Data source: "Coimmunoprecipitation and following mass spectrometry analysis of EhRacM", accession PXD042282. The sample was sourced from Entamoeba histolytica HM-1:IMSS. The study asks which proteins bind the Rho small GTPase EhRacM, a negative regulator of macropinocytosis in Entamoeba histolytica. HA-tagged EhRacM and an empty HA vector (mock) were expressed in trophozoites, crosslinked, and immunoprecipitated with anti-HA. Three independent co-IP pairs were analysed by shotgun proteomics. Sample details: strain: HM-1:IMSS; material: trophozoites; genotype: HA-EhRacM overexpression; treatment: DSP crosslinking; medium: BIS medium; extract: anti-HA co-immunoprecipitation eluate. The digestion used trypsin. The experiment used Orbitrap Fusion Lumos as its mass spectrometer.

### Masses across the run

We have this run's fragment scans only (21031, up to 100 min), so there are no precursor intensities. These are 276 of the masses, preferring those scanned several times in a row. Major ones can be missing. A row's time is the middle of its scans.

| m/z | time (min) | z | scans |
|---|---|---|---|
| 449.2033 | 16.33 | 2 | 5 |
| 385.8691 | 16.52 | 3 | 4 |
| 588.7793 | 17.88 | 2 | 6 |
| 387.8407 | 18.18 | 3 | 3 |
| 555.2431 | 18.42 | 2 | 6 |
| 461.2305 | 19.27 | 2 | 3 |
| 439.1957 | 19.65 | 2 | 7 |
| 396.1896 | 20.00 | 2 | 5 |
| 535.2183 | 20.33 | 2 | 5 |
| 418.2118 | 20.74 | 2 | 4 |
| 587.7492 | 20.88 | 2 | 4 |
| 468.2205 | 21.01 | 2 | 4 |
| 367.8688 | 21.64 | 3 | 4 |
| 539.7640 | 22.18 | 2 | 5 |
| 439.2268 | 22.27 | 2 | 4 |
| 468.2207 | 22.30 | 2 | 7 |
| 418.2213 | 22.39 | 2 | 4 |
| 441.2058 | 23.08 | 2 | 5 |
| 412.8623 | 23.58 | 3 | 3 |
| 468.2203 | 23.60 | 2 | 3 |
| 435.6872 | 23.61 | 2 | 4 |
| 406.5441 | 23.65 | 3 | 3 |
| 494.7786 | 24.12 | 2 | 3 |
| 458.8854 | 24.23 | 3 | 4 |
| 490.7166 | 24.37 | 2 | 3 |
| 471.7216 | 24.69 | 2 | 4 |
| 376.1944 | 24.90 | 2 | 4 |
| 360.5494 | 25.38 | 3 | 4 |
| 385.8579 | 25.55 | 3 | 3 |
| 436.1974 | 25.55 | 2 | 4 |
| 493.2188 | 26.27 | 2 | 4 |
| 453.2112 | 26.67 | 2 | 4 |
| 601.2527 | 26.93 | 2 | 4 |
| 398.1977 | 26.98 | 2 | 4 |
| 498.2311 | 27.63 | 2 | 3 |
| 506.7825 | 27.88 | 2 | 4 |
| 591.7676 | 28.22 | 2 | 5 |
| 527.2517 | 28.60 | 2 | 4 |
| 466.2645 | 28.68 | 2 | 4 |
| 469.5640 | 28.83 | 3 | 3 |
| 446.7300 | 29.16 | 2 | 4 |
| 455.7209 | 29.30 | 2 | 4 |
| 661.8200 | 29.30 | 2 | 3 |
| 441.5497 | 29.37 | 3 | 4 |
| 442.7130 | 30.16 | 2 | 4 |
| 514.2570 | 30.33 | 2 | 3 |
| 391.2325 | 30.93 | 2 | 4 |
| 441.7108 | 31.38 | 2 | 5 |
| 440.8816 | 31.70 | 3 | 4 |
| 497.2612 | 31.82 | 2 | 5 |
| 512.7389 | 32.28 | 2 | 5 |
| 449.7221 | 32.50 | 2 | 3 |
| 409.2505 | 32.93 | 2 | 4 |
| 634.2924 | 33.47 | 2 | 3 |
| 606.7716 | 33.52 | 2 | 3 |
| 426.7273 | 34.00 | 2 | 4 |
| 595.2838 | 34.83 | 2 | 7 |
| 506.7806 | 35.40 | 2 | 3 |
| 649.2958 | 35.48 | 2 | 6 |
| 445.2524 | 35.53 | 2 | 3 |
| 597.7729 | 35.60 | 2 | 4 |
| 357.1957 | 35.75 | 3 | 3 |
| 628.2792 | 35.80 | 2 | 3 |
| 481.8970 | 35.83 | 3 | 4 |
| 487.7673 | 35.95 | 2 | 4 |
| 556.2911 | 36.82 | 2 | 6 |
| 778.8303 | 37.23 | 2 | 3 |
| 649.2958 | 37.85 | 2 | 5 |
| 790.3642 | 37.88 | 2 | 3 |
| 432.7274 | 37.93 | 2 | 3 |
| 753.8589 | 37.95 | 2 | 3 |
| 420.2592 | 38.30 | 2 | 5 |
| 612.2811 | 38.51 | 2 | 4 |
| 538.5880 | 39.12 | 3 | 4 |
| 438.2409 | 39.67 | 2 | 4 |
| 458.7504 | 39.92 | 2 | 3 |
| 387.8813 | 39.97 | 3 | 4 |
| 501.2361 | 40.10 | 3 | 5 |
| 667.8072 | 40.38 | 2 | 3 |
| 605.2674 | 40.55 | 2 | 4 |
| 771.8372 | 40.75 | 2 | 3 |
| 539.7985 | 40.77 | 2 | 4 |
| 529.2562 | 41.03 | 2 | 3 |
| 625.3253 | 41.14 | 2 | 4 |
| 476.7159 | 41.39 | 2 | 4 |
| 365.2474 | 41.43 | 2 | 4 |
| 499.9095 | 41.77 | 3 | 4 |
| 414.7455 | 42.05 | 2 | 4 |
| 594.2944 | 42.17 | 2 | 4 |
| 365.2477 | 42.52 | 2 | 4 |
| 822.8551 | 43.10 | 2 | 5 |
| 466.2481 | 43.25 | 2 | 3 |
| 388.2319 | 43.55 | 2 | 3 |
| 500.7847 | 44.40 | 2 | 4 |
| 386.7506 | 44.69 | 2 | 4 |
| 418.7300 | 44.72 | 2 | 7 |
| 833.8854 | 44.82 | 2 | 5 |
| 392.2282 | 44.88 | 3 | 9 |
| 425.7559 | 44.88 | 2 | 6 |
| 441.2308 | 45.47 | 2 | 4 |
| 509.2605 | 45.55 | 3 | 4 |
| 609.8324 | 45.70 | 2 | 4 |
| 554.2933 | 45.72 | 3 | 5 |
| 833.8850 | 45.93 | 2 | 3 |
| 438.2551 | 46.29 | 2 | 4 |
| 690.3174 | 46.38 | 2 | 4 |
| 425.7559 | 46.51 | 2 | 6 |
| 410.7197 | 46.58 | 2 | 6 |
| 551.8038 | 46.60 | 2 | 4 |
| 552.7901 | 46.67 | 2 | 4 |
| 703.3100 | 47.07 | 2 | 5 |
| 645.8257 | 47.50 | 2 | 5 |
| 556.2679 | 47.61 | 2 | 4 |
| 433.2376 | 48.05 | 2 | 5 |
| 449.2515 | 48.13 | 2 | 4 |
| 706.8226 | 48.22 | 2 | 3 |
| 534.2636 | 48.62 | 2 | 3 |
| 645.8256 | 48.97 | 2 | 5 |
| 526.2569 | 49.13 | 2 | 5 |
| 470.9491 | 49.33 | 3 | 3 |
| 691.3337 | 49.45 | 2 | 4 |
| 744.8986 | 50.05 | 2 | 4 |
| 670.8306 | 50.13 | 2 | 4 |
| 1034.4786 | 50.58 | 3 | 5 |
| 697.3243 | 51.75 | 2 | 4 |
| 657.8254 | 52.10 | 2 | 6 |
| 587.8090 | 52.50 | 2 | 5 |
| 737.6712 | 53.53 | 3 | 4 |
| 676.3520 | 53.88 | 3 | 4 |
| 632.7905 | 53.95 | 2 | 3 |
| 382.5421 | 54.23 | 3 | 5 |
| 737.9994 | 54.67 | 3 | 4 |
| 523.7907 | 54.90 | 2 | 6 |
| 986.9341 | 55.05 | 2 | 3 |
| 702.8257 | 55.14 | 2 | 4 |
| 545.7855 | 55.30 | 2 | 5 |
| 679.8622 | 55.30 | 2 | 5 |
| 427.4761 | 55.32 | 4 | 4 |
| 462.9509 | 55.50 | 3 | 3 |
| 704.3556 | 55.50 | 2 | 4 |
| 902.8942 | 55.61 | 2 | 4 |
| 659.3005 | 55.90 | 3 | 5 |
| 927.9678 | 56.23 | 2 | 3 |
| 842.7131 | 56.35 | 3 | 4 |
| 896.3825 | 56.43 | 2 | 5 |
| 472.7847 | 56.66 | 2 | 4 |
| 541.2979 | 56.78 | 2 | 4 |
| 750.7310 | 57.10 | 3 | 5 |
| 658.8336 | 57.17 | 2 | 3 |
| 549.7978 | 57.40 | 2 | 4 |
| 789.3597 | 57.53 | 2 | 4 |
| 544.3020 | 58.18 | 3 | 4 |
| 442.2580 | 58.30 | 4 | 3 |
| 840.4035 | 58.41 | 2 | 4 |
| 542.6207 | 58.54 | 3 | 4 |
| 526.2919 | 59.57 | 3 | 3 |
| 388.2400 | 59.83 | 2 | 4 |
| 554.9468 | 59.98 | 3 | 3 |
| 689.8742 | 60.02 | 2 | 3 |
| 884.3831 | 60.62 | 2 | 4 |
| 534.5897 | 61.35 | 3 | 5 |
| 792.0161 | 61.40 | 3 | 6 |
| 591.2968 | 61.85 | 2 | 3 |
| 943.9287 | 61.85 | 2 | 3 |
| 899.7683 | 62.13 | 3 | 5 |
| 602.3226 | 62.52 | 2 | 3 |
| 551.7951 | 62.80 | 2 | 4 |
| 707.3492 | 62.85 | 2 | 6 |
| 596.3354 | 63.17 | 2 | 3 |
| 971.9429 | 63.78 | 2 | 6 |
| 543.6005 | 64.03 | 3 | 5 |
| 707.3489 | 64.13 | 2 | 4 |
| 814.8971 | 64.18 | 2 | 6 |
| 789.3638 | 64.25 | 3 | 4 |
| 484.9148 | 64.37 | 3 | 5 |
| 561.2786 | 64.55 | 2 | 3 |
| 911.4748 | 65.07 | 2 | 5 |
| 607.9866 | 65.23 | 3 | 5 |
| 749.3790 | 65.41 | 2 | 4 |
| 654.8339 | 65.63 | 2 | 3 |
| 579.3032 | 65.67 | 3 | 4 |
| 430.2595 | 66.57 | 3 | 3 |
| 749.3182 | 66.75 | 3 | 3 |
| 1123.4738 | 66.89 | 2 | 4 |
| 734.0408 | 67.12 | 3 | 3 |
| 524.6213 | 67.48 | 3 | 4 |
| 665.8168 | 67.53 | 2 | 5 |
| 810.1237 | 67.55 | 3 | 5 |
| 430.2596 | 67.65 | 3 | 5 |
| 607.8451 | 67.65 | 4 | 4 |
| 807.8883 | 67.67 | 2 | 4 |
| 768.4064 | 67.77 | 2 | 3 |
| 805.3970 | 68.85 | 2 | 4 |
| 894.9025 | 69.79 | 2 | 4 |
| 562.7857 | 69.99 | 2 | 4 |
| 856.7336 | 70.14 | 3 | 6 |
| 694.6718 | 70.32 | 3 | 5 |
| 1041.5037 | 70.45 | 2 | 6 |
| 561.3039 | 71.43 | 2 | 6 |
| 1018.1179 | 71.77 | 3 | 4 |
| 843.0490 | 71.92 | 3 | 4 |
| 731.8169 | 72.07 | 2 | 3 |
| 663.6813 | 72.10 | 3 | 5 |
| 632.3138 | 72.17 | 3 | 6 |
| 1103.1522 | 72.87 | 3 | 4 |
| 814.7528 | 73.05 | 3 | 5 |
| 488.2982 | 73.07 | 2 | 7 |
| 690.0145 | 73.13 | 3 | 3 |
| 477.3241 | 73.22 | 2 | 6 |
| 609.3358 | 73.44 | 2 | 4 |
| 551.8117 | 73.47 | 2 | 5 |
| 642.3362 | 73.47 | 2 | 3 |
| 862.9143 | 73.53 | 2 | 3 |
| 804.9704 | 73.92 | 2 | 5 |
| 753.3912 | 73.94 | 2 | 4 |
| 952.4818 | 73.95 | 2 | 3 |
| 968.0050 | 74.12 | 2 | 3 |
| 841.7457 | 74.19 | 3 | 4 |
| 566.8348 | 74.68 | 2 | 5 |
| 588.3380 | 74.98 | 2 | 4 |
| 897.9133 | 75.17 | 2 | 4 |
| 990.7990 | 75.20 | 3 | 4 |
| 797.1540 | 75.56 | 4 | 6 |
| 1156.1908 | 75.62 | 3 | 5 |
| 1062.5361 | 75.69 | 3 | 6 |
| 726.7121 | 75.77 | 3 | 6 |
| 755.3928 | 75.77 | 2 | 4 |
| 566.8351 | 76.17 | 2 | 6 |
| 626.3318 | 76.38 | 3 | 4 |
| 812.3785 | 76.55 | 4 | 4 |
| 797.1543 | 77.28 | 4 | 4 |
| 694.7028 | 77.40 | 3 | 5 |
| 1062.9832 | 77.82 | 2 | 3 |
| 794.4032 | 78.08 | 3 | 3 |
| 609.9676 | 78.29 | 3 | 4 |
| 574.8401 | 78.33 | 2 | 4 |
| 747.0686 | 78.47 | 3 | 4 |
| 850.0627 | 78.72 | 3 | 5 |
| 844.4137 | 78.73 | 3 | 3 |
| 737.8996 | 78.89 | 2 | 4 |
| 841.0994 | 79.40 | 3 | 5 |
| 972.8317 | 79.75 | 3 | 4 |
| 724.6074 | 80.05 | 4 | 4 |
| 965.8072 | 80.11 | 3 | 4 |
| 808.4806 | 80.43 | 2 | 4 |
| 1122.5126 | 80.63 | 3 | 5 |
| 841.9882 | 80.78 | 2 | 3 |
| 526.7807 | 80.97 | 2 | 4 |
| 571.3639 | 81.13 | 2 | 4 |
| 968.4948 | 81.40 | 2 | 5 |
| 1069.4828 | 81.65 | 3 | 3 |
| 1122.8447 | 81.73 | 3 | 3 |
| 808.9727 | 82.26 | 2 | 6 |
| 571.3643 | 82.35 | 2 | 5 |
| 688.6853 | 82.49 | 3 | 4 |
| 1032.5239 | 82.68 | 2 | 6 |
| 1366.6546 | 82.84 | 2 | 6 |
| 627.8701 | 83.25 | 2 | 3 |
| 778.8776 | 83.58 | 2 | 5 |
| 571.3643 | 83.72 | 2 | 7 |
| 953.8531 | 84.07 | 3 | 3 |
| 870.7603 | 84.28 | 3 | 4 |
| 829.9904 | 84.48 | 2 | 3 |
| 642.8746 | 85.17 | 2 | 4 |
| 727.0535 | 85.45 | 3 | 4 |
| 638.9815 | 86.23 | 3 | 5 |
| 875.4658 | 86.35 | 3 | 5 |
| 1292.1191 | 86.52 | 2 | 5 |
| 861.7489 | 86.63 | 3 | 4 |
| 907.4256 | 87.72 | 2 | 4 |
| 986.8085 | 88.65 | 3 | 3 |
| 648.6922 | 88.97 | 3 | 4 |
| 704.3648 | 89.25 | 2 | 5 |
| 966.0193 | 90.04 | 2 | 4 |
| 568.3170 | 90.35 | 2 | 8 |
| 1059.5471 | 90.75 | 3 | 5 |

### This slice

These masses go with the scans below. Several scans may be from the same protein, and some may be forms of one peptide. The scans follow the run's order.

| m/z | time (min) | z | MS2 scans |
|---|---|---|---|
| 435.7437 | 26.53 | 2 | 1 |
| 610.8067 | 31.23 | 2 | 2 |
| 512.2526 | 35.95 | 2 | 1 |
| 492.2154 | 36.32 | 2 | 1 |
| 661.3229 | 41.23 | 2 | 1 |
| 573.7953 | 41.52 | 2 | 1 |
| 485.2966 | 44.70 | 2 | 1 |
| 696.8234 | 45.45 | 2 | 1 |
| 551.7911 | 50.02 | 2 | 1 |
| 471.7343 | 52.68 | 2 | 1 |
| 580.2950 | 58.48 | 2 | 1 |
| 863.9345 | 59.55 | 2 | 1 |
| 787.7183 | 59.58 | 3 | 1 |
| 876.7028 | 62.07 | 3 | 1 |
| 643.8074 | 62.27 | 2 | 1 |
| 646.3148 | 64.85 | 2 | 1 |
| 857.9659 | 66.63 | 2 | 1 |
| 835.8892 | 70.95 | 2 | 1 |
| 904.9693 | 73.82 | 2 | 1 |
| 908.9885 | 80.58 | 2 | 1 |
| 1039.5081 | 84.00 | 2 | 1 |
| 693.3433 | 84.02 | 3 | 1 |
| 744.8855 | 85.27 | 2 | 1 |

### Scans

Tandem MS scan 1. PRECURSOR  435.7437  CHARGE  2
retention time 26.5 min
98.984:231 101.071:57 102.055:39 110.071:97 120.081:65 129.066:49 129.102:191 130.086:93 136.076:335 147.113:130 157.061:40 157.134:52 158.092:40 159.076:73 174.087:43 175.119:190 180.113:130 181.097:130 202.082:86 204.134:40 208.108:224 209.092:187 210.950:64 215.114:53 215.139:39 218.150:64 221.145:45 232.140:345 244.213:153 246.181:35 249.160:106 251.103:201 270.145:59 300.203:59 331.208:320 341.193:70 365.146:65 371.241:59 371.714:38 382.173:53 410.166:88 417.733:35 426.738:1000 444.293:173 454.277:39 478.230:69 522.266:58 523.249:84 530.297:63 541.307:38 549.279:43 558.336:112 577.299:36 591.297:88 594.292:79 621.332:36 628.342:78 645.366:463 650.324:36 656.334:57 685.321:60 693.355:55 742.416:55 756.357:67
Peaks accounted for:
175.119,y1+
232.140,y2+
331.208,y3+
444.293,y4+
558.336,y5+
645.366,y6+
742.416,y7+
371.714,y7++
158.092,y1-NH3+
215.114,y2-NH3+
541.307,y5-NH3+
628.342,y6-NH3+
208.108,b2-H2O+
209.092,b2-NH3+
410.166,b4-NH3+
522.266,b5-H2O+
523.249,b5-NH3+
621.332,b6-H2O+
101.071,a1+
426.738,prec-H2O++
174.087,int. SN-CO
202.082,int. SN
Matches:
#1 QPSNIVGR 99%

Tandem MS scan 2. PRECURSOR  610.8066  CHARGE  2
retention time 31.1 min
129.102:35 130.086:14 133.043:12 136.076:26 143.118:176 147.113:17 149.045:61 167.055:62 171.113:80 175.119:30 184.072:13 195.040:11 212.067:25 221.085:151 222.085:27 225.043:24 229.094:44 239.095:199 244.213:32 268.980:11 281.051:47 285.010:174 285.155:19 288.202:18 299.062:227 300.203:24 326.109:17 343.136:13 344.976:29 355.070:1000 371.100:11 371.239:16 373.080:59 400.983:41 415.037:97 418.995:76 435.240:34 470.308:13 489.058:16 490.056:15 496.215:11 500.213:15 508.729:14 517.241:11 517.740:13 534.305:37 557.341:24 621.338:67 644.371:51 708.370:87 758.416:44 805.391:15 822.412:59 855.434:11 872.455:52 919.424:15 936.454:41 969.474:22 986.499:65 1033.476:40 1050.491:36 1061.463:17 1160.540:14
Peaks accounted for:
175.119,y1+
288.202,y2+
435.240,y3+
534.305,y4+
621.338,y5+
708.370,y6+
822.412,y7+
936.454,y8+
1050.491,y9+
171.113,b2+
285.155,b3+
371.239,y3-CH4SO+
470.308,y4-CH4SO+
557.341,y5-CH4SO+
644.371,y6-CH4SO+
758.416,y7-CH4SO+
805.391,y7-NH3+
872.455,y8-CH4SO+
919.424,y8-NH3+
986.499,y9-CH4SO+
1033.476,y9-NH3+
517.241,y9-NH3++
496.215,b5-NH3+
143.118,a2+
343.136,int. NNN
517.740,y9-NH3++ M+1
Matches:
#1 AVNNNSSVM[Oxidation]LR 99%

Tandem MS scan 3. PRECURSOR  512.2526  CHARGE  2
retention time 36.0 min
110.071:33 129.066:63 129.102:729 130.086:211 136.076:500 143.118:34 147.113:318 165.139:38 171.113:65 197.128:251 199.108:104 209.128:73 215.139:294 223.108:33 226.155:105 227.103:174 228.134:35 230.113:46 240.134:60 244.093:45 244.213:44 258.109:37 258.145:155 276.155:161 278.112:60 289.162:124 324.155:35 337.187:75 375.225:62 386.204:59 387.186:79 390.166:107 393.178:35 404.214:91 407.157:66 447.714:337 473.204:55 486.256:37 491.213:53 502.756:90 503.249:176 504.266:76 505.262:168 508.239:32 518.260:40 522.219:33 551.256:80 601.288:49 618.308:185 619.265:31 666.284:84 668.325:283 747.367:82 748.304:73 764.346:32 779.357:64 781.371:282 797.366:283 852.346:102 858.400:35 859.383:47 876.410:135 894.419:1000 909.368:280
Peaks accounted for:
147.113,y1+
276.155,y2+
375.225,y3+
504.266,y4+
618.308,y5+
781.371,y6+
129.102,y1-H2O+
130.086,y1-NH3+
258.145,y2-H2O+
486.256,y4-H2O+
601.288,y5-NH3+
764.346,y6-NH3+
859.383,b7-H2O+
215.139,a2+
503.249,prec-H2O++
407.157,int. YNE
136.076,imm(Y)
Matches:
#1 EIYNEVEK 99%

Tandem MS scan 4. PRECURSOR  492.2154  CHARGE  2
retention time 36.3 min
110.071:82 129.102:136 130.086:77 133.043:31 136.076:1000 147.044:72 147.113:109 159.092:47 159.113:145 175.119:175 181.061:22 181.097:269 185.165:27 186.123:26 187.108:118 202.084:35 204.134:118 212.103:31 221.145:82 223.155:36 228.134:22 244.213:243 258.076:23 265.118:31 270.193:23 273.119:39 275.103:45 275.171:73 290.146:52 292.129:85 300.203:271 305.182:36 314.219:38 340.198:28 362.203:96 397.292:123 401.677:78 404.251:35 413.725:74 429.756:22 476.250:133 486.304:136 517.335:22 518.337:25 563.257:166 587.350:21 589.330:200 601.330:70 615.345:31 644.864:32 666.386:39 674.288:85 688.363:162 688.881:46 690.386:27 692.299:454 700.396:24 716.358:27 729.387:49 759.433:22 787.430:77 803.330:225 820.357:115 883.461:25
Peaks accounted for:
175.119,y1+
290.146,y2+
563.257,y4+
692.299,y5+
820.357,y6+
292.129,b2+
273.119,y2-NH3+
674.288,y5-H2O+
803.330,y6-NH3+
401.677,y6-H2O++
275.103,b2-NH3+
136.076,imm(Y)
159.092,imm(W)
Matches:
#1 YQESWDR 99%

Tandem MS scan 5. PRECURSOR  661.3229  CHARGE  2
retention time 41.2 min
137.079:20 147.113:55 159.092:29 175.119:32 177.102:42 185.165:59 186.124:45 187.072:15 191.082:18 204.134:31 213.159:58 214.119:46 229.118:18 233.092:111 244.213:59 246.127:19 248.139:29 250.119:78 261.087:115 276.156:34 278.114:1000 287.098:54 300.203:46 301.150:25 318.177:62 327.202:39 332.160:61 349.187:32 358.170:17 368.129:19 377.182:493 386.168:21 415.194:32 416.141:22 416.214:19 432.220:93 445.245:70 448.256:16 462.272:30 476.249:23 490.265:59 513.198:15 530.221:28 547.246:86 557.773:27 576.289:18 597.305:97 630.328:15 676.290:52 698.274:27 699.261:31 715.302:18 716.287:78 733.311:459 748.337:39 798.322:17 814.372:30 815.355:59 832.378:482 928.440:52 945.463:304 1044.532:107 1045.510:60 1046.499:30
Peaks accounted for:
147.113,y1+
204.134,y2+
318.177,y3+
432.220,y4+
547.246,y5+
676.290,y6+
733.311,y7+
832.378,y8+
945.463,y9+
1044.532,y10+
278.114,b2+
377.182,b3+
490.265,b4+
186.124,y2-H2O+
301.150,y3-NH3+
415.194,y4-NH3+
530.221,y5-NH3+
715.302,y7-H2O+
716.287,y7-NH3+
814.372,y8-H2O+
815.355,y8-NH3+
928.440,y9-NH3+
261.087,b2-NH3+
250.119,a2+
349.187,a3+
462.272,a4+
185.165,int. VI-CO
187.072,int. GE
213.159,int. VI
214.119,int. NV
327.202,int. NVI
416.141,int. GEDN
Matches:
#1 YNVIVGEDNNGK 99%

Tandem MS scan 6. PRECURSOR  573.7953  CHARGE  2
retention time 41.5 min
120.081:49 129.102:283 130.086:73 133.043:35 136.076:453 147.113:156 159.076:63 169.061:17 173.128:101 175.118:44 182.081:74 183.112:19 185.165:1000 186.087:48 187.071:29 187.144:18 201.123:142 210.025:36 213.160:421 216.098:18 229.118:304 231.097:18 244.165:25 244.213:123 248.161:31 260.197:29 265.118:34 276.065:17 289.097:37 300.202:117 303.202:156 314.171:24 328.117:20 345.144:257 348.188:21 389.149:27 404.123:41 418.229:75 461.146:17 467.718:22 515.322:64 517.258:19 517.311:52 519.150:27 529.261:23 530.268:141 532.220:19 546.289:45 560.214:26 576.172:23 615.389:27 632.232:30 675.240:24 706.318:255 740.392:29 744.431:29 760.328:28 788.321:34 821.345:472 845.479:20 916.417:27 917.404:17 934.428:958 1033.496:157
Peaks accounted for:
147.113,y1+
303.202,y3+
418.229,y4+
546.289,y5+
706.318,y6+
821.345,y7+
934.428,y8+
467.718,y8++
1033.496,y9+
517.258,y9++
213.160,b2+
129.102,y1-H2O+
130.086,y1-NH3+
529.261,y5-NH3+
916.417,y8-H2O+
917.404,y8-NH3+
185.165,a2+
201.123,int. LD-CO
229.118,int. LD
276.065,int. DC[Carbamidomethyl]
289.097,int. C[Carbamidomethyl]Q
389.149,int. LDC[Carbamidomethyl]
404.123,int. DC[Carbamidomethyl]Q
461.146,int. C[Carbamidomethyl]QDG
519.150,int. DC[Carbamidomethyl]QD
133.043,imm(C(cam))
Matches:
#1 IVLDC[Carbamidomethyl]QDGVK 99%

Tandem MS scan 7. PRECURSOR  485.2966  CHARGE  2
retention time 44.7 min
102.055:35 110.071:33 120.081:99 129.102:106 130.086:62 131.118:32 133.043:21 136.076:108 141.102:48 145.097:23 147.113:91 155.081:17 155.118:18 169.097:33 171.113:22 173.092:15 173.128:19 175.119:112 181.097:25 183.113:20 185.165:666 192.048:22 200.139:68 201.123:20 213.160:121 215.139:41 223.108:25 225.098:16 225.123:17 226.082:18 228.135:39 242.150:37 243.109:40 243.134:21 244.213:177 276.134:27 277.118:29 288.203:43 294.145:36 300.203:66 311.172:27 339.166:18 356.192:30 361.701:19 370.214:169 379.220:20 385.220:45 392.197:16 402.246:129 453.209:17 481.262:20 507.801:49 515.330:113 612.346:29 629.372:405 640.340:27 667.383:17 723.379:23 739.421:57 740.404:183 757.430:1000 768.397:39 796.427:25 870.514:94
Peaks accounted for:
175.119,y1+
288.203,y2+
402.246,y3+
515.330,y4+
629.372,y5+
757.430,y6+
379.220,y6++
870.514,y7+
213.160,b2+
385.220,y3-NH3+
612.346,y5-NH3+
740.404,y6-NH3+
185.165,a2+
200.139,int. NI-CO
228.135,int. NI
242.150,int. IQ
243.109,int. QN
356.192,int. IQN
Matches:
#1 VIQNINLR 99%

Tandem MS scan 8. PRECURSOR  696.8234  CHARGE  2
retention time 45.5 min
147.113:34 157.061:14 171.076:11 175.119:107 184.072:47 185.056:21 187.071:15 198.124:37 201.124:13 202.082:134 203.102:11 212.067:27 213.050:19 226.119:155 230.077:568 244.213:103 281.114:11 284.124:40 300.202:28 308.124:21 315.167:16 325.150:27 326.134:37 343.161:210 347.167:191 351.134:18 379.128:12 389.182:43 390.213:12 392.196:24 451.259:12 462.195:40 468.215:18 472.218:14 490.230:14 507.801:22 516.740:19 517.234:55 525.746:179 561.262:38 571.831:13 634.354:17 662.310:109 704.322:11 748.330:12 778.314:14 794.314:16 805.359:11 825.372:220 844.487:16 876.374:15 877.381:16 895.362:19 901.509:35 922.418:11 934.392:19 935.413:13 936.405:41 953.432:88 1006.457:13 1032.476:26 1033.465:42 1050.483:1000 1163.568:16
Peaks accounted for:
175.119,y1+
347.167,y3+
462.195,y4+
561.262,y5+
662.310,y6+
825.372,y7+
953.432,y8+
1050.483,y9+
525.746,y9++
1163.568,y10+
230.077,b2+
343.161,b3+
935.413,y8-H2O+
936.405,y8-NH3+
468.215,y8-H2O++
1032.476,y9-H2O+
1033.465,y9-NH3+
516.740,y9-H2O++
517.234,y9-NH3++
212.067,b2-H2O+
213.050,b2-NH3+
325.150,b3-H2O+
326.134,b3-NH3+
202.082,a2+
315.167,a3+
198.124,int. PQ-CO
201.124,int. TV
226.119,int. PQ
389.182,int. PQY
490.230,int. PQYT
704.322,int. PQYTVD
Matches:
#1 NDIPQYTVDGDR 99%

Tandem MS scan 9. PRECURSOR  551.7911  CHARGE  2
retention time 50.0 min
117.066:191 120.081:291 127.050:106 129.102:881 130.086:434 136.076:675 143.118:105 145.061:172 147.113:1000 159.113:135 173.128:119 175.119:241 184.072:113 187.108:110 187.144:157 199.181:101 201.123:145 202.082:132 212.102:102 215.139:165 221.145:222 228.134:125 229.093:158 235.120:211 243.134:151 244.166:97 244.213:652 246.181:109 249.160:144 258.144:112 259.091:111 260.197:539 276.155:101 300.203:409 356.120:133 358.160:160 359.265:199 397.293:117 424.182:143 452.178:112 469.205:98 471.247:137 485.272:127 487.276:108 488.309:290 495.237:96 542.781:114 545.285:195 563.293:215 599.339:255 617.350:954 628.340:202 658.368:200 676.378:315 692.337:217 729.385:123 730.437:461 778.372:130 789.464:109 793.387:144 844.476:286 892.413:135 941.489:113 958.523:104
Peaks accounted for:
147.113,y1+
260.197,y2+
359.265,y3+
488.309,y4+
617.350,y5+
730.437,y6+
844.476,y7+
958.523,y8+
145.061,b2+
129.102,y1-H2O+
130.086,y1-NH3+
599.339,y5-H2O+
941.489,y8-NH3+
471.247,y8-NH3++
127.050,b2-H2O+
356.120,b4-NH3+
469.205,b5-NH3+
117.066,a2+
542.781,prec-H2O++
358.160,int. EEV
Matches:
#1 GSNNIEEVLK 99%

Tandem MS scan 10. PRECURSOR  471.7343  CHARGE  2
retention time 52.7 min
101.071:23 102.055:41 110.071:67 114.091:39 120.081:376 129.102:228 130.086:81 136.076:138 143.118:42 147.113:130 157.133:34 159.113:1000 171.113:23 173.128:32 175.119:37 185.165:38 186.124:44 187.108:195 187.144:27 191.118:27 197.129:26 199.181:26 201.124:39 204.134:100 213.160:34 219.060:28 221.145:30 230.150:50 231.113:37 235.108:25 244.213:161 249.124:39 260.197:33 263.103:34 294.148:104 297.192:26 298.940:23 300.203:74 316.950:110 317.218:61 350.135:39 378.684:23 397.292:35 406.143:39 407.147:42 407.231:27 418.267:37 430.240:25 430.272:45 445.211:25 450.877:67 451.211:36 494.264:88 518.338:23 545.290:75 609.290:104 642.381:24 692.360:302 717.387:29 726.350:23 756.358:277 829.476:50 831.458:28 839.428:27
Peaks accounted for:
147.113,y1+
294.148,y2+
407.231,y3+
494.264,y4+
609.290,y5+
756.358,y6+
378.684,y6++
187.108,b2+
129.102,y1-H2O+
130.086,y1-NH3+
230.150,y2-CH4SO+
545.290,y5-CH4SO+
692.360,y6-CH4SO+
159.113,a2+
173.128,int. SL-CO
201.124,int. SL
235.108,int. FD-CO
263.103,int. FD
350.135,int. FDS
120.081,imm(F)
Matches:
#1 SVFDSLM[Oxidation]K 99%

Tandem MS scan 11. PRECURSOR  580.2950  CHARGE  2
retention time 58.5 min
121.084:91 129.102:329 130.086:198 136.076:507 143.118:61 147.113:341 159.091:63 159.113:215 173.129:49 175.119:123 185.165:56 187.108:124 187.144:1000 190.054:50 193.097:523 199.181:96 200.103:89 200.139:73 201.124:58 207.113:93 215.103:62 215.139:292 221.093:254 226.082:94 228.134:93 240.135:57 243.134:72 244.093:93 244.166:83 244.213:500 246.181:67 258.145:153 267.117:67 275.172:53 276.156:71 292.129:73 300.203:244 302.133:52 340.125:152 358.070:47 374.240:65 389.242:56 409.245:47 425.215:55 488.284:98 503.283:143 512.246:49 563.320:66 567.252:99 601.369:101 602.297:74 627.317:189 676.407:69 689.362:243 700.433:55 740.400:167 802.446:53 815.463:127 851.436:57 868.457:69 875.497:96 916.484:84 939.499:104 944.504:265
Peaks accounted for:
147.113,y1+
246.181,y2+
409.245,y3+
627.317,y5+
740.400,y6+
868.457,y7+
939.499,y8+
221.093,b2+
292.129,b3+
129.102,y1-H2O+
130.086,y1-NH3+
563.320,y5-CH4SO+
676.407,y6-CH4SO+
851.436,y7-NH3+
875.497,y8-CH4SO+
193.097,a2+
136.076,imm(Y)
Matches:
#1 GYAQLAM[Oxidation]YVK 98%
Another precursor seems to contribute: TLEDVLNVQK, charge 2, m/z 579.82; its peaks: b2+ 215.139, y2+ 275.172, y3+ 374.240, y4+ 488.284, y5+ 601.369, y6+ 700.433, y7+ 815.463, y8+ 944.504

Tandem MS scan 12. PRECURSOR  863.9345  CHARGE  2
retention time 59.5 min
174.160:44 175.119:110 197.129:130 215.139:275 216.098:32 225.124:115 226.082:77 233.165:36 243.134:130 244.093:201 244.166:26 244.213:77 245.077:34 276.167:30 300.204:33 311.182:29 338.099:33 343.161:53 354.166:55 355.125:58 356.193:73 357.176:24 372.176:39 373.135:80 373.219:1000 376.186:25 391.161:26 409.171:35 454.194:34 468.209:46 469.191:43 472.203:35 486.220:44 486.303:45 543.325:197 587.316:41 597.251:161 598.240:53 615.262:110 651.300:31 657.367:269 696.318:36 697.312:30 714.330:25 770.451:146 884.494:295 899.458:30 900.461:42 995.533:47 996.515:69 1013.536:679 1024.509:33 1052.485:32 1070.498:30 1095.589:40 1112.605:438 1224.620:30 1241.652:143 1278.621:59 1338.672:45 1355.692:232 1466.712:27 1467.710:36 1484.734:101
Peaks accounted for:
175.119,y1+
276.167,y2+
373.219,y3+
486.303,y4+
543.325,y5+
657.367,y6+
770.451,y7+
884.494,y8+
1013.536,y9+
1112.605,y10+
1241.652,y11+
1355.692,y12+
1484.734,y13+
243.134,b2+
372.176,b3+
486.220,b4+
615.262,b5+
714.330,b6+
1070.498,b9+
356.193,y3-NH3+
995.533,y9-H2O+
996.515,y9-NH3+
1224.620,y11-NH3+
1338.672,y12-NH3+
1466.712,y13-H2O+
1467.710,y13-NH3+
225.124,b2-H2O+
354.166,b3-H2O+
468.209,b4-H2O+
469.191,b4-NH3+
597.251,b5-H2O+
598.240,b5-NH3+
696.318,b6-H2O+
1052.485,b9-H2O+
215.139,a2+
216.098,int. EN-CO
226.082,int. EN-H2O
244.093,int. EN
343.161,int. NEV
355.125,int. ENE-H2O
357.176,int. LEN
373.135,int. ENE
472.203,int. ENEV
Matches:
#1 ELENEVENLNGIPTR 99%

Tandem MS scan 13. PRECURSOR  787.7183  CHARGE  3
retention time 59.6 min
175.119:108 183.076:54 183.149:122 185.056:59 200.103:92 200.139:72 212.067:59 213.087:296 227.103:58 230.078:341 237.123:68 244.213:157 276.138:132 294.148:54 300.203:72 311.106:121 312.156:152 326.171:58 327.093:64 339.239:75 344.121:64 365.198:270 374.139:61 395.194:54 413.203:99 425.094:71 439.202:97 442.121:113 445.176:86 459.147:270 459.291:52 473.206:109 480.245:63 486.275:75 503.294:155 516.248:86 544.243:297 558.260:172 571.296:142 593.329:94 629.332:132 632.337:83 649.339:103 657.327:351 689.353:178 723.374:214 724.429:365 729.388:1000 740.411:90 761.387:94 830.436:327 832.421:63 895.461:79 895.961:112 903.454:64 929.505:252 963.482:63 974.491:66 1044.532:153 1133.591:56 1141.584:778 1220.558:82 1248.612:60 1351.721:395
Peaks accounted for:
175.119,y1+
503.294,y4+
632.337,y5+
729.388,y6+
365.198,y6++
830.436,y7+
929.505,y8+
1044.532,y9+
1141.584,y10+
571.296,y10++
1351.721,y12+
740.411,y13++
895.461,y15++
230.078,b2+
344.121,b3+
459.147,b4+
1220.558,b10+
212.067,b2-H2O+
327.093,b3-NH3+
442.121,b4-NH3+
213.087,int. PD
227.103,int. PE
276.138,int. M[Oxidation]K
311.106,int. YM[Oxidation]
312.156,int. PDV
326.171,int. IPD
339.239,int. KPI
413.203,int. PDVT
439.202,int. YM[Oxidation]K
486.275,int. M[Oxidation]KPI
895.961,y15++ M+1
Matches:
#1 DNNDIYM[Oxidation]KPIPDVTPEIQSR 99%
Another precursor seems to contribute: AQQDGLEM[Oxidation]EVAQLK, charge 2, m/z 788.39; its peaks: b2+ 200.103, y4+ 459.291, y8+ 963.482, y10+ 1133.591, y11+ 1248.612

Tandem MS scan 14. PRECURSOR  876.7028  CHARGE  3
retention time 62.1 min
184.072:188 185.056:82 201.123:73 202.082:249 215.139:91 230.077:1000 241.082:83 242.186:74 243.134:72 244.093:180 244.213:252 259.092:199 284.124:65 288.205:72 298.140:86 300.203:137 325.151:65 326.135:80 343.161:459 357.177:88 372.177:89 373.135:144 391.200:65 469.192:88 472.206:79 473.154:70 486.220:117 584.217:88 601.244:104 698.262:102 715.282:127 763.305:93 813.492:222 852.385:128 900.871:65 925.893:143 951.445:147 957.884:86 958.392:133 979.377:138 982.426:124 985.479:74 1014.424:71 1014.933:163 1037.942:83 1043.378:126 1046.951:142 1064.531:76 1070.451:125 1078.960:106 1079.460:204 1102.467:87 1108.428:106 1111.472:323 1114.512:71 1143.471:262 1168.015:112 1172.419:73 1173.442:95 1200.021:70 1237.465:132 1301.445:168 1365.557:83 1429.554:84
Peaks accounted for:
469.192,y3+
584.217,y4+
698.262,y5+
1043.378,y8+
1172.419,y9+
1301.445,y10+
1429.554,y11+
715.282,y11++
900.871,y14++
957.884,y15++
1014.424,y16++
1078.960,y17++
1143.471,y18++
1200.021,y19++
230.077,b2+
343.161,b3+
472.206,b4+
601.244,b5+
979.377,y8-CH4SO+
1108.428,y9-CH4SO+
1237.465,y10-CH4SO+
1365.557,y11-CH4SO+
763.305,y12-NH3++
925.893,y15-CH4SO++
982.426,y16-CH4SO++
1046.951,y17-CH4SO++
1070.451,y17-NH3++
1111.472,y18-CH4SO++
1168.015,y19-CH4SO++
325.151,b3-H2O+
326.135,b3-NH3+
202.082,a2+
215.139,int. IE-CO
241.082,int. EE-H2O
242.186,int. LK
243.134,int. IE
244.093,int. NE
259.092,int. EE
357.177,int. EIN
372.177,int. IEE
373.135,int. NEE
486.220,int. EEIN
958.392,y15++ M+1
1014.933,y16++ M+1
1079.460,y17++ M+1
Matches:
#1 NDIEEINEELKEESEENDM[Oxidation]M[Oxidation]R 99%

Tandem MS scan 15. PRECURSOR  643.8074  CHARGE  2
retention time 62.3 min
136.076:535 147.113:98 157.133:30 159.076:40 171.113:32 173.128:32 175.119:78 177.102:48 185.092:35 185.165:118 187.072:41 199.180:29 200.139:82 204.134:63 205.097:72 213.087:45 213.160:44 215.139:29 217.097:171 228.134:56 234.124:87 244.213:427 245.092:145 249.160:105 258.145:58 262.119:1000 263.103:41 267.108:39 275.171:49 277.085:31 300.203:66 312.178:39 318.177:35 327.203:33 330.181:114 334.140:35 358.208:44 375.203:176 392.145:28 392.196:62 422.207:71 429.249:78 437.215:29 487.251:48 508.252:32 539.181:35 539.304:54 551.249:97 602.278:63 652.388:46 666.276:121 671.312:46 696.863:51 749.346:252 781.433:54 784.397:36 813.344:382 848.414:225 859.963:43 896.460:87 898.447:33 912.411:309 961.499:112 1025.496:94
Peaks accounted for:
147.113,y1+
275.171,y2+
422.207,y3+
551.249,y4+
666.276,y5+
813.344,y6+
912.411,y7+
1025.496,y8+
262.119,b2+
375.203,b3+
258.145,y2-NH3+
358.208,y3-CH4SO+
487.251,y4-CH4SO+
602.278,y5-CH4SO+
749.346,y6-CH4SO+
848.414,y7-CH4SO+
961.499,y8-CH4SO+
245.092,b2-NH3+
234.124,a2+
185.165,int. IV-CO
200.139,int. NI-CO
213.160,int. IV
228.134,int. NI
263.103,int. FD
277.085,int. EM[Oxidation]
327.203,int. NIV
392.145,int. FDE
539.181,int. FDEM[Oxidation]
Matches:
#1 FNIVFDEM[Oxidation]QK 99%
Another precursor seems to contribute: FGEFDPENHADGC[Carbamidomethyl]SLDELNIHR, charge 4, m/z 643.79; its peaks: y1+ 175.119, b2+ 205.097, y2+ 312.178, b3+ 334.140, y4+ 539.304, y5+ 652.388, y6+ 781.433, y7+ 896.460

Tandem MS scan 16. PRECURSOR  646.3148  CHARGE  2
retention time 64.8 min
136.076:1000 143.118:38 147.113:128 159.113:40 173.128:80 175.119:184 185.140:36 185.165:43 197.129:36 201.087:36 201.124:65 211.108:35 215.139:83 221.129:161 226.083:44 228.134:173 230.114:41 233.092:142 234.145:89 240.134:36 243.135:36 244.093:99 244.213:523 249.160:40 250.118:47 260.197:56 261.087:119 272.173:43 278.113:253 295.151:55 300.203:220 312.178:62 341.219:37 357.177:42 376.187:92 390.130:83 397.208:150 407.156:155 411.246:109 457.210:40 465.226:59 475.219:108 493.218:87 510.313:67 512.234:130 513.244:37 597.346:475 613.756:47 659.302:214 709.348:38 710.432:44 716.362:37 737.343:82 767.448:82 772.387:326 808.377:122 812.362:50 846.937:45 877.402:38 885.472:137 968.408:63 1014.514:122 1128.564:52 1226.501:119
Peaks accounted for:
147.113,y1+
234.145,y2+
397.208,y3+
512.234,y4+
659.302,y5+
772.387,y6+
885.472,y7+
1014.514,y8+
1128.564,y9+
278.113,b2+
407.156,b3+
261.087,b2-NH3+
390.130,b3-NH3+
877.402,b7-H2O+
250.118,a2+
215.139,int. EI-CO
226.083,int. NE-H2O
243.135,int. EI
244.093,int. NE
357.177,int. NEI
376.187,int. LFD
136.076,imm(Y)
Matches:
#1 YNEILFDYSK 99%

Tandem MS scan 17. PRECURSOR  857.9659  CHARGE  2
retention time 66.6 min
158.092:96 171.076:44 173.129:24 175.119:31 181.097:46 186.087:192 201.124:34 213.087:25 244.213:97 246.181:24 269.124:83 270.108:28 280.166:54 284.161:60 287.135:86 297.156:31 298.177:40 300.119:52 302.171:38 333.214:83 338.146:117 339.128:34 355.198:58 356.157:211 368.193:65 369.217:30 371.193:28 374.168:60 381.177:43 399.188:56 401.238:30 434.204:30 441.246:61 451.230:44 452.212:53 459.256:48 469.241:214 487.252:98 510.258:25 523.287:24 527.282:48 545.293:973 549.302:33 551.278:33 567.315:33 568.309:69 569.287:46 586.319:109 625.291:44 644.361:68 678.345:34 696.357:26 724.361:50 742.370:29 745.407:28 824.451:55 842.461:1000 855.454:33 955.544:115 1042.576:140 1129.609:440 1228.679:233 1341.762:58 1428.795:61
Peaks accounted for:
246.181,y2+
333.214,y3+
545.293,y5+
644.361,y6+
745.407,y7+
842.461,y8+
955.544,y9+
1042.576,y10+
1129.609,y11+
1228.679,y12+
1341.762,y13+
1428.795,y14+
186.087,b2+
287.135,b3+
374.168,b4+
487.252,b5+
586.319,b6+
527.282,y5-H2O+
824.451,y8-H2O+
269.124,b3-H2O+
270.108,b3-NH3+
356.157,b4-H2O+
469.241,b5-H2O+
568.309,b6-H2O+
569.287,b6-NH3+
742.370,b8-H2O+
855.454,b9-H2O+
158.092,a2+
459.256,a5+
173.129,int. SL-CO
201.124,int. SL
213.087,int. PD
280.166,int. SIP-H2O
284.161,int. TSL-H2O
298.177,int. SIP
300.119,int. PDS
302.171,int. TSL
399.188,int. VPDS
401.238,int. TSLV
510.258,int. PTVPD
Matches:
#1 NATSLVSSIPTVPDSVK 99%

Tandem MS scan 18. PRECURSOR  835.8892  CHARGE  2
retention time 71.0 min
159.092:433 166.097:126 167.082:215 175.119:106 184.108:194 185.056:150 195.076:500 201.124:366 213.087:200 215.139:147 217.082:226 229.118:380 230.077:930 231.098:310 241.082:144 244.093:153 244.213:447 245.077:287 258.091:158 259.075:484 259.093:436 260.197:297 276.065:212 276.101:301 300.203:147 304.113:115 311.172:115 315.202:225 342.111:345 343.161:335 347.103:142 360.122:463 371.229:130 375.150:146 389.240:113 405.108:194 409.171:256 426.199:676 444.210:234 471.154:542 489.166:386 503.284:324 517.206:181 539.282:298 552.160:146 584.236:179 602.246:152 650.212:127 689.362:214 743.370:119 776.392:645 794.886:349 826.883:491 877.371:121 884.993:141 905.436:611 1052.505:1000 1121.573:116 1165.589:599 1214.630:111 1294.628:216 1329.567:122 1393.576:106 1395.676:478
Peaks accounted for:
260.197,y2+
389.240,y3+
503.284,y4+
689.362,y5+
776.392,y6+
905.436,y7+
1052.505,y8+
1165.589,y9+
1294.628,y10+
1395.676,y11+
276.101,b2+
371.229,y3-H2O+
258.091,b2-H2O+
259.075,b2-NH3+
360.122,b3-NH3+
489.166,b4-NH3+
602.246,b5-NH3+
877.371,b7-H2O+
1393.576,b11-H2O+
826.883,prec-H2O++
213.087,int. TE-H2O
217.082,int. ES
231.098,int. TE
244.093,int. NE
517.206,int. ESWN
159.092,imm(W)
Matches:
#1 QM[Oxidation]TELFESWNEIK 99%

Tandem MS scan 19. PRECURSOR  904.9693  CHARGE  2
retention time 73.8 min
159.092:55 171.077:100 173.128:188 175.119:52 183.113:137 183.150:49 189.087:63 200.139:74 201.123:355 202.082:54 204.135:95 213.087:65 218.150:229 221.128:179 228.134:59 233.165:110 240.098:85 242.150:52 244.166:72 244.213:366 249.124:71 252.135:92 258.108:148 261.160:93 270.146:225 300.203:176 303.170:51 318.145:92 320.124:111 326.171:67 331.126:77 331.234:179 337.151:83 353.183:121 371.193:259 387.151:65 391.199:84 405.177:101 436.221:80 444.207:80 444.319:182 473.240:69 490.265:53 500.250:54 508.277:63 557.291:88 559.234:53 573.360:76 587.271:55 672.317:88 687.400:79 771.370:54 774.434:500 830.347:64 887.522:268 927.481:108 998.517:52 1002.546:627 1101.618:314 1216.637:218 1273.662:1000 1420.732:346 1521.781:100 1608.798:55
Peaks accounted for:
218.150,y2+
331.234,y3+
444.319,y4+
573.360,y5+
687.400,y6+
774.434,y7+
887.522,y8+
1002.546,y9+
1101.618,y10+
1216.637,y11+
1273.662,y12+
1420.732,y13+
1521.781,y14+
1608.798,y15+
201.123,b2+
200.139,y2-H2O+
183.113,b2-H2O+
270.146,b3-H2O+
371.193,b4-H2O+
173.128,a2+
171.077,int. ST-H2O
189.087,int. ST
202.082,int. SN
221.128,int. TF-CO
249.124,int. TF
320.124,int. FGD
331.126,int. SNE
387.151,int. GDVD
444.207,int. ISNE
Matches:
#1 LSSTFGDVDISNELLAK 99%

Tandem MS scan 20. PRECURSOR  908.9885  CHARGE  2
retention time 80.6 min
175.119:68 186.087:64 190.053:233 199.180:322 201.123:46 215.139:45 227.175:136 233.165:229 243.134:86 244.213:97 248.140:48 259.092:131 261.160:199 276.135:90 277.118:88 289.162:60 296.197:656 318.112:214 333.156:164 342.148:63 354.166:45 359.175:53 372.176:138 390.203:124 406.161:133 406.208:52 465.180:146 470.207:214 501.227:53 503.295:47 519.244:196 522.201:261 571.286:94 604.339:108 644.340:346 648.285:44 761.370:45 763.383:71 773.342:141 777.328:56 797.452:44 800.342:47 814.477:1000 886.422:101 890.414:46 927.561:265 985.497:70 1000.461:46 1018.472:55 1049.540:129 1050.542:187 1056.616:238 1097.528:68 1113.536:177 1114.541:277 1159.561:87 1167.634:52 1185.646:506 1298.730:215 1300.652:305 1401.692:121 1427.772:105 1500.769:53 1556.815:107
Peaks accounted for:
175.119,y1+
289.162,y2+
503.295,y4+
604.339,y5+
814.477,y7+
927.561,y8+
1185.646,y10+
1298.730,y11+
1427.772,y12+
1556.815,y13+
261.160,b2+
390.203,b3+
519.244,b4+
761.370,b6+
890.414,b7+
797.452,y7-NH3+
1167.634,y10-H2O+
233.165,a2+
354.166,int. EEI-H2O
372.176,int. EEI
406.161,int. FEE
Matches:
#1 LFEEIEELPITTINR 99%

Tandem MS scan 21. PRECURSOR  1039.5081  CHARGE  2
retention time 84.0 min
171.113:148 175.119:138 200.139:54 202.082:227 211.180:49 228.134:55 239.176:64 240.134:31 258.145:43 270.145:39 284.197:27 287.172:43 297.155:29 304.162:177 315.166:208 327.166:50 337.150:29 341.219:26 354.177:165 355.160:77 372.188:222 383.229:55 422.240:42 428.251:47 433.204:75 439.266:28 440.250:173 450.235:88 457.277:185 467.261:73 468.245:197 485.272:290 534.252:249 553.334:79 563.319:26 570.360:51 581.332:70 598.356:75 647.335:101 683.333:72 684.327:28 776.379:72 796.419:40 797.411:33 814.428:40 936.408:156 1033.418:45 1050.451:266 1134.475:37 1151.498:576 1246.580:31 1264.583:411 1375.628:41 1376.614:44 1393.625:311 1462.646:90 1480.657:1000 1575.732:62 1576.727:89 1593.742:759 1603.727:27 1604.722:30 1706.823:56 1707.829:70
Peaks accounted for:
175.119,y1+
304.162,y2+
433.204,y3+
534.252,y4+
647.335,y5+
776.379,y6+
936.408,y7+
1050.451,y8+
1151.498,y9+
1264.583,y10+
1393.625,y11+
1480.657,y12+
1593.742,y13+
1706.823,y14+
171.113,b2+
258.145,b3+
372.188,b4+
485.272,b5+
598.356,b6+
814.428,b8+
1033.418,y8-NH3+
1134.475,y9-NH3+
1246.580,y10-H2O+
1462.646,y12-H2O+
1575.732,y13-H2O+
1576.727,y13-NH3+
240.134,b3-H2O+
354.177,b4-H2O+
355.160,b4-NH3+
467.261,b5-H2O+
468.245,b5-NH3+
581.332,b6-NH3+
796.419,b8-H2O+
797.411,b8-NH3+
457.277,a5+
570.360,a6+
200.139,int. NI-CO
202.082,int. SN
228.134,int. NI
297.155,int. ISN-H2O
315.166,int. ISN
341.219,int. NIL
428.251,int. ISNI
1707.829,y14+ M+1
Matches:
#1 GISNILSELTNC[Carbamidomethyl]EITEER 99%

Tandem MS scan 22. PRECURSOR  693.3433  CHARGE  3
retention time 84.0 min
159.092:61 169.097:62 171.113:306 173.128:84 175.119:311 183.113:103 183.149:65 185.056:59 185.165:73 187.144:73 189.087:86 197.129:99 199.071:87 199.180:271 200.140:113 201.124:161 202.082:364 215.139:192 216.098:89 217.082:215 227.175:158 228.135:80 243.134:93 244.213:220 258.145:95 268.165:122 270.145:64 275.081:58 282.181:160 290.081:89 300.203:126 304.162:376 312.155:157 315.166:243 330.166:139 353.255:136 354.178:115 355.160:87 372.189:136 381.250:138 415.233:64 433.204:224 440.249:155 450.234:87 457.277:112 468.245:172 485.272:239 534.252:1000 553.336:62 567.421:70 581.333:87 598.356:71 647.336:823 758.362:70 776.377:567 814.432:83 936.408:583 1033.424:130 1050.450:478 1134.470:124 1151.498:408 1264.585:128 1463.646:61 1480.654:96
The same neutral mass as scan 21, at another charge and at about the same time. The peaks in common include scan 21's y4+, y5+, y6+, y7+, y8+, y9+, y10+ and y12+.
Peaks accounted for:
175.119,y1+
304.162,y2+
433.204,y3+
534.252,y4+
647.336,y5+
776.377,y6+
936.408,y7+
1050.450,y8+
1151.498,y9+
1264.585,y10+
1480.654,y12+
171.113,b2+
258.145,b3+
372.189,b4+
485.272,b5+
598.356,b6+
814.432,b8+
315.166,y5-H2O++
758.362,y6-H2O+
1033.424,y8-NH3+
1134.470,y9-NH3+
354.178,b4-H2O+
355.160,b4-NH3+
468.245,b5-NH3+
581.333,b6-NH3+
457.277,a5+
173.128,int. IS-CO
183.113,int. IS-H2O
187.144,int. LT-CO
189.087,int. SE-CO
197.129,int. LT-H2O
199.071,int. SE-H2O
199.180,int. IL-CO
200.140,int. NI-CO
201.124,int. IS
202.082,int. SN
215.139,int. LT
216.098,int. TN
217.082,int. SE
227.175,int. IL
228.135,int. NI
243.134,int. EL
275.081,int. NC[Carbamidomethyl]
290.081,int. C[Carbamidomethyl]E
312.155,int. LSE-H2O
330.166,int. LSE
Matches:
#1 GISNILSELTNC[Carbamidomethyl]EITEER 99%

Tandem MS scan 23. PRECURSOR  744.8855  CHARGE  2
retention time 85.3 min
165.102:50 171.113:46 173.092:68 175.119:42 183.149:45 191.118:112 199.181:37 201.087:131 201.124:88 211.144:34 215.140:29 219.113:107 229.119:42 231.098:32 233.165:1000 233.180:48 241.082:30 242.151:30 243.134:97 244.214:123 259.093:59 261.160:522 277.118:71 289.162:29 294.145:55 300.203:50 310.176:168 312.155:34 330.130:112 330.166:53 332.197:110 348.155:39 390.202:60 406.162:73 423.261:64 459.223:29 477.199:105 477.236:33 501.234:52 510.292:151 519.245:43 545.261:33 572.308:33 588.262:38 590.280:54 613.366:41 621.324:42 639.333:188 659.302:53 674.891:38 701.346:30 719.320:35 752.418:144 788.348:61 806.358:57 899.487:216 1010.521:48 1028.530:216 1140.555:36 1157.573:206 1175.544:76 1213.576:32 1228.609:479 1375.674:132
Peaks accounted for:
310.176,y2+
423.261,y3+
510.292,y4+
639.333,y5+
752.418,y6+
899.487,y7+
1028.530,y8+
1157.573,y9+
1228.609,y10+
1375.674,y11+
261.160,b2+
332.197,b3+
590.280,b5+
621.324,y5-H2O+
1010.521,y8-H2O+
1140.555,y9-NH3+
233.165,a2+
173.092,int. AE-CO
191.118,int. FA-CO
201.087,int. AE
201.124,int. SI
215.140,int. IE-CO
219.113,int. FA
231.098,int. EE-CO
241.082,int. EE-H2O
243.134,int. IE
259.093,int. EE
277.118,int. EF
312.155,int. IES-H2O
330.130,int. AEE
330.166,int. IES
348.155,int. FAE
390.202,int. EFI
406.162,int. EEF
477.199,int. FAEE
477.236,int. FIES
519.245,int. EEFI
Matches:
#1 IFAEEFIESIYK 99%

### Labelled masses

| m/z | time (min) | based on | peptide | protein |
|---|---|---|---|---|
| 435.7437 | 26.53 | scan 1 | QPSNIVGR | BRO1 domain-containing protein (C4M7Z2) |
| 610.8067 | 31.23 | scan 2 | AVNNNSSVM[Oxidation]LR | BRO1 domain-containing protein (C4M7Z2) |
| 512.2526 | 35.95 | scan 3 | EIYNEVEK | BRO1 domain-containing protein (C4M7Z2) |
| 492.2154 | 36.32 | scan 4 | YQESWDR | BRO1 domain-containing protein (C4M7Z2) |
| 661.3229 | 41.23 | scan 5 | YNVIVGEDNNGK | Glucosamine 6-phosphate N-acetyltransferase (C4LVN5) |
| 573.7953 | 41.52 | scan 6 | IVLDC[Carbamidomethyl]QDGVK | Glucosamine 6-phosphate N-acetyltransferase (C4LVN5) |
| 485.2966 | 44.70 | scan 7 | VIQNINLR | BRO1 domain-containing protein (C4M7Z2) |
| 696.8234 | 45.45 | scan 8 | NDIPQYTVDGDR | BRO1 domain-containing protein (C4M7Z2) |
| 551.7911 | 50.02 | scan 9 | GSNNIEEVLK | BRO1 domain-containing protein (C4M7Z2) |
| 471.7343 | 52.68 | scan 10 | SVFDSLM[Oxidation]K | BRO1 domain-containing protein (C4M7Z2) |
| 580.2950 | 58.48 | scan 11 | GYAQLAM[Oxidation]YVK | BRO1 domain-containing protein (C4M7Z2) |
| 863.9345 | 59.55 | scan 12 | ELENEVENLNGIPTR | BRO1 domain-containing protein (C4M7Z2) |
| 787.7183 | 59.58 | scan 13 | DNNDIYM[Oxidation]KPIPDVTPEIQSR | BRO1 domain-containing protein (C4M7Z2) |
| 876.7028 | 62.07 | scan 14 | NDIEEINEELKEESEENDM[Oxidation]M[Oxidation]R | BRO1 domain-containing protein (C4M7Z2) |
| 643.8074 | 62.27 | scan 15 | FNIVFDEM[Oxidation]QK | Glucosamine 6-phosphate N-acetyltransferase (C4LVN5) |
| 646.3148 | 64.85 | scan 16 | YNEILFDYSK | MIF4G domain-containing protein (C4M807) |
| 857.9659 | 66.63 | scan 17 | NATSLVSSIPTVPDSVK | BRO1 domain-containing protein (C4M7Z2) |
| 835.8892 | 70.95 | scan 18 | QM[Oxidation]TELFESWNEIK | BRO1 domain-containing protein (C4M7Z2) |
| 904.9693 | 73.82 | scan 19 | LSSTFGDVDISNELLAK | MIF4G domain-containing protein (C4M807) |
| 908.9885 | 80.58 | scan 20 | LFEEIEELPITTINR | MIF4G domain-containing protein (C4M807) |
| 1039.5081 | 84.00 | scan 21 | GISNILSELTNC[Carbamidomethyl]EITEER | Glucosamine 6-phosphate N-acetyltransferase (C4LVN5) |
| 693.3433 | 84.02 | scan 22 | GISNILSELTNC[Carbamidomethyl]EITEER | Glucosamine 6-phosphate N-acetyltransferase (C4LVN5) |
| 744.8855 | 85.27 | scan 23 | IFAEEFIESIYK | MIF4G domain-containing protein (C4M807) |

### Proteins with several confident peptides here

- Scans 1, 2, 3, 4, 7, 8, 9, 10, 11, 12, 13, 14, 17 and 18: 14 peptides of BRO1 domain-containing protein (EHI_167710, C4M7Z2). These scans cover residues 136-152, 189-209, 280-307, 352-386, 396-405, 419-439, 442-464 and 518-530 of its 919 residues.
- Scans 5, 6, 15, 21 and 22: 4 peptides of Glucosamine 6-phosphate N-acetyltransferase (EHI_186340, C4LVN5). These scans cover residues 30-57, 61-72 and 129-138 of its 159 residues.
- Scans 16, 19, 20 and 23: 4 peptides of MIF4G domain-containing protein (EHI_143610, C4M807). These scans cover residues 153-164, 246-255, 379-393 and 497-513 of its 654 residues.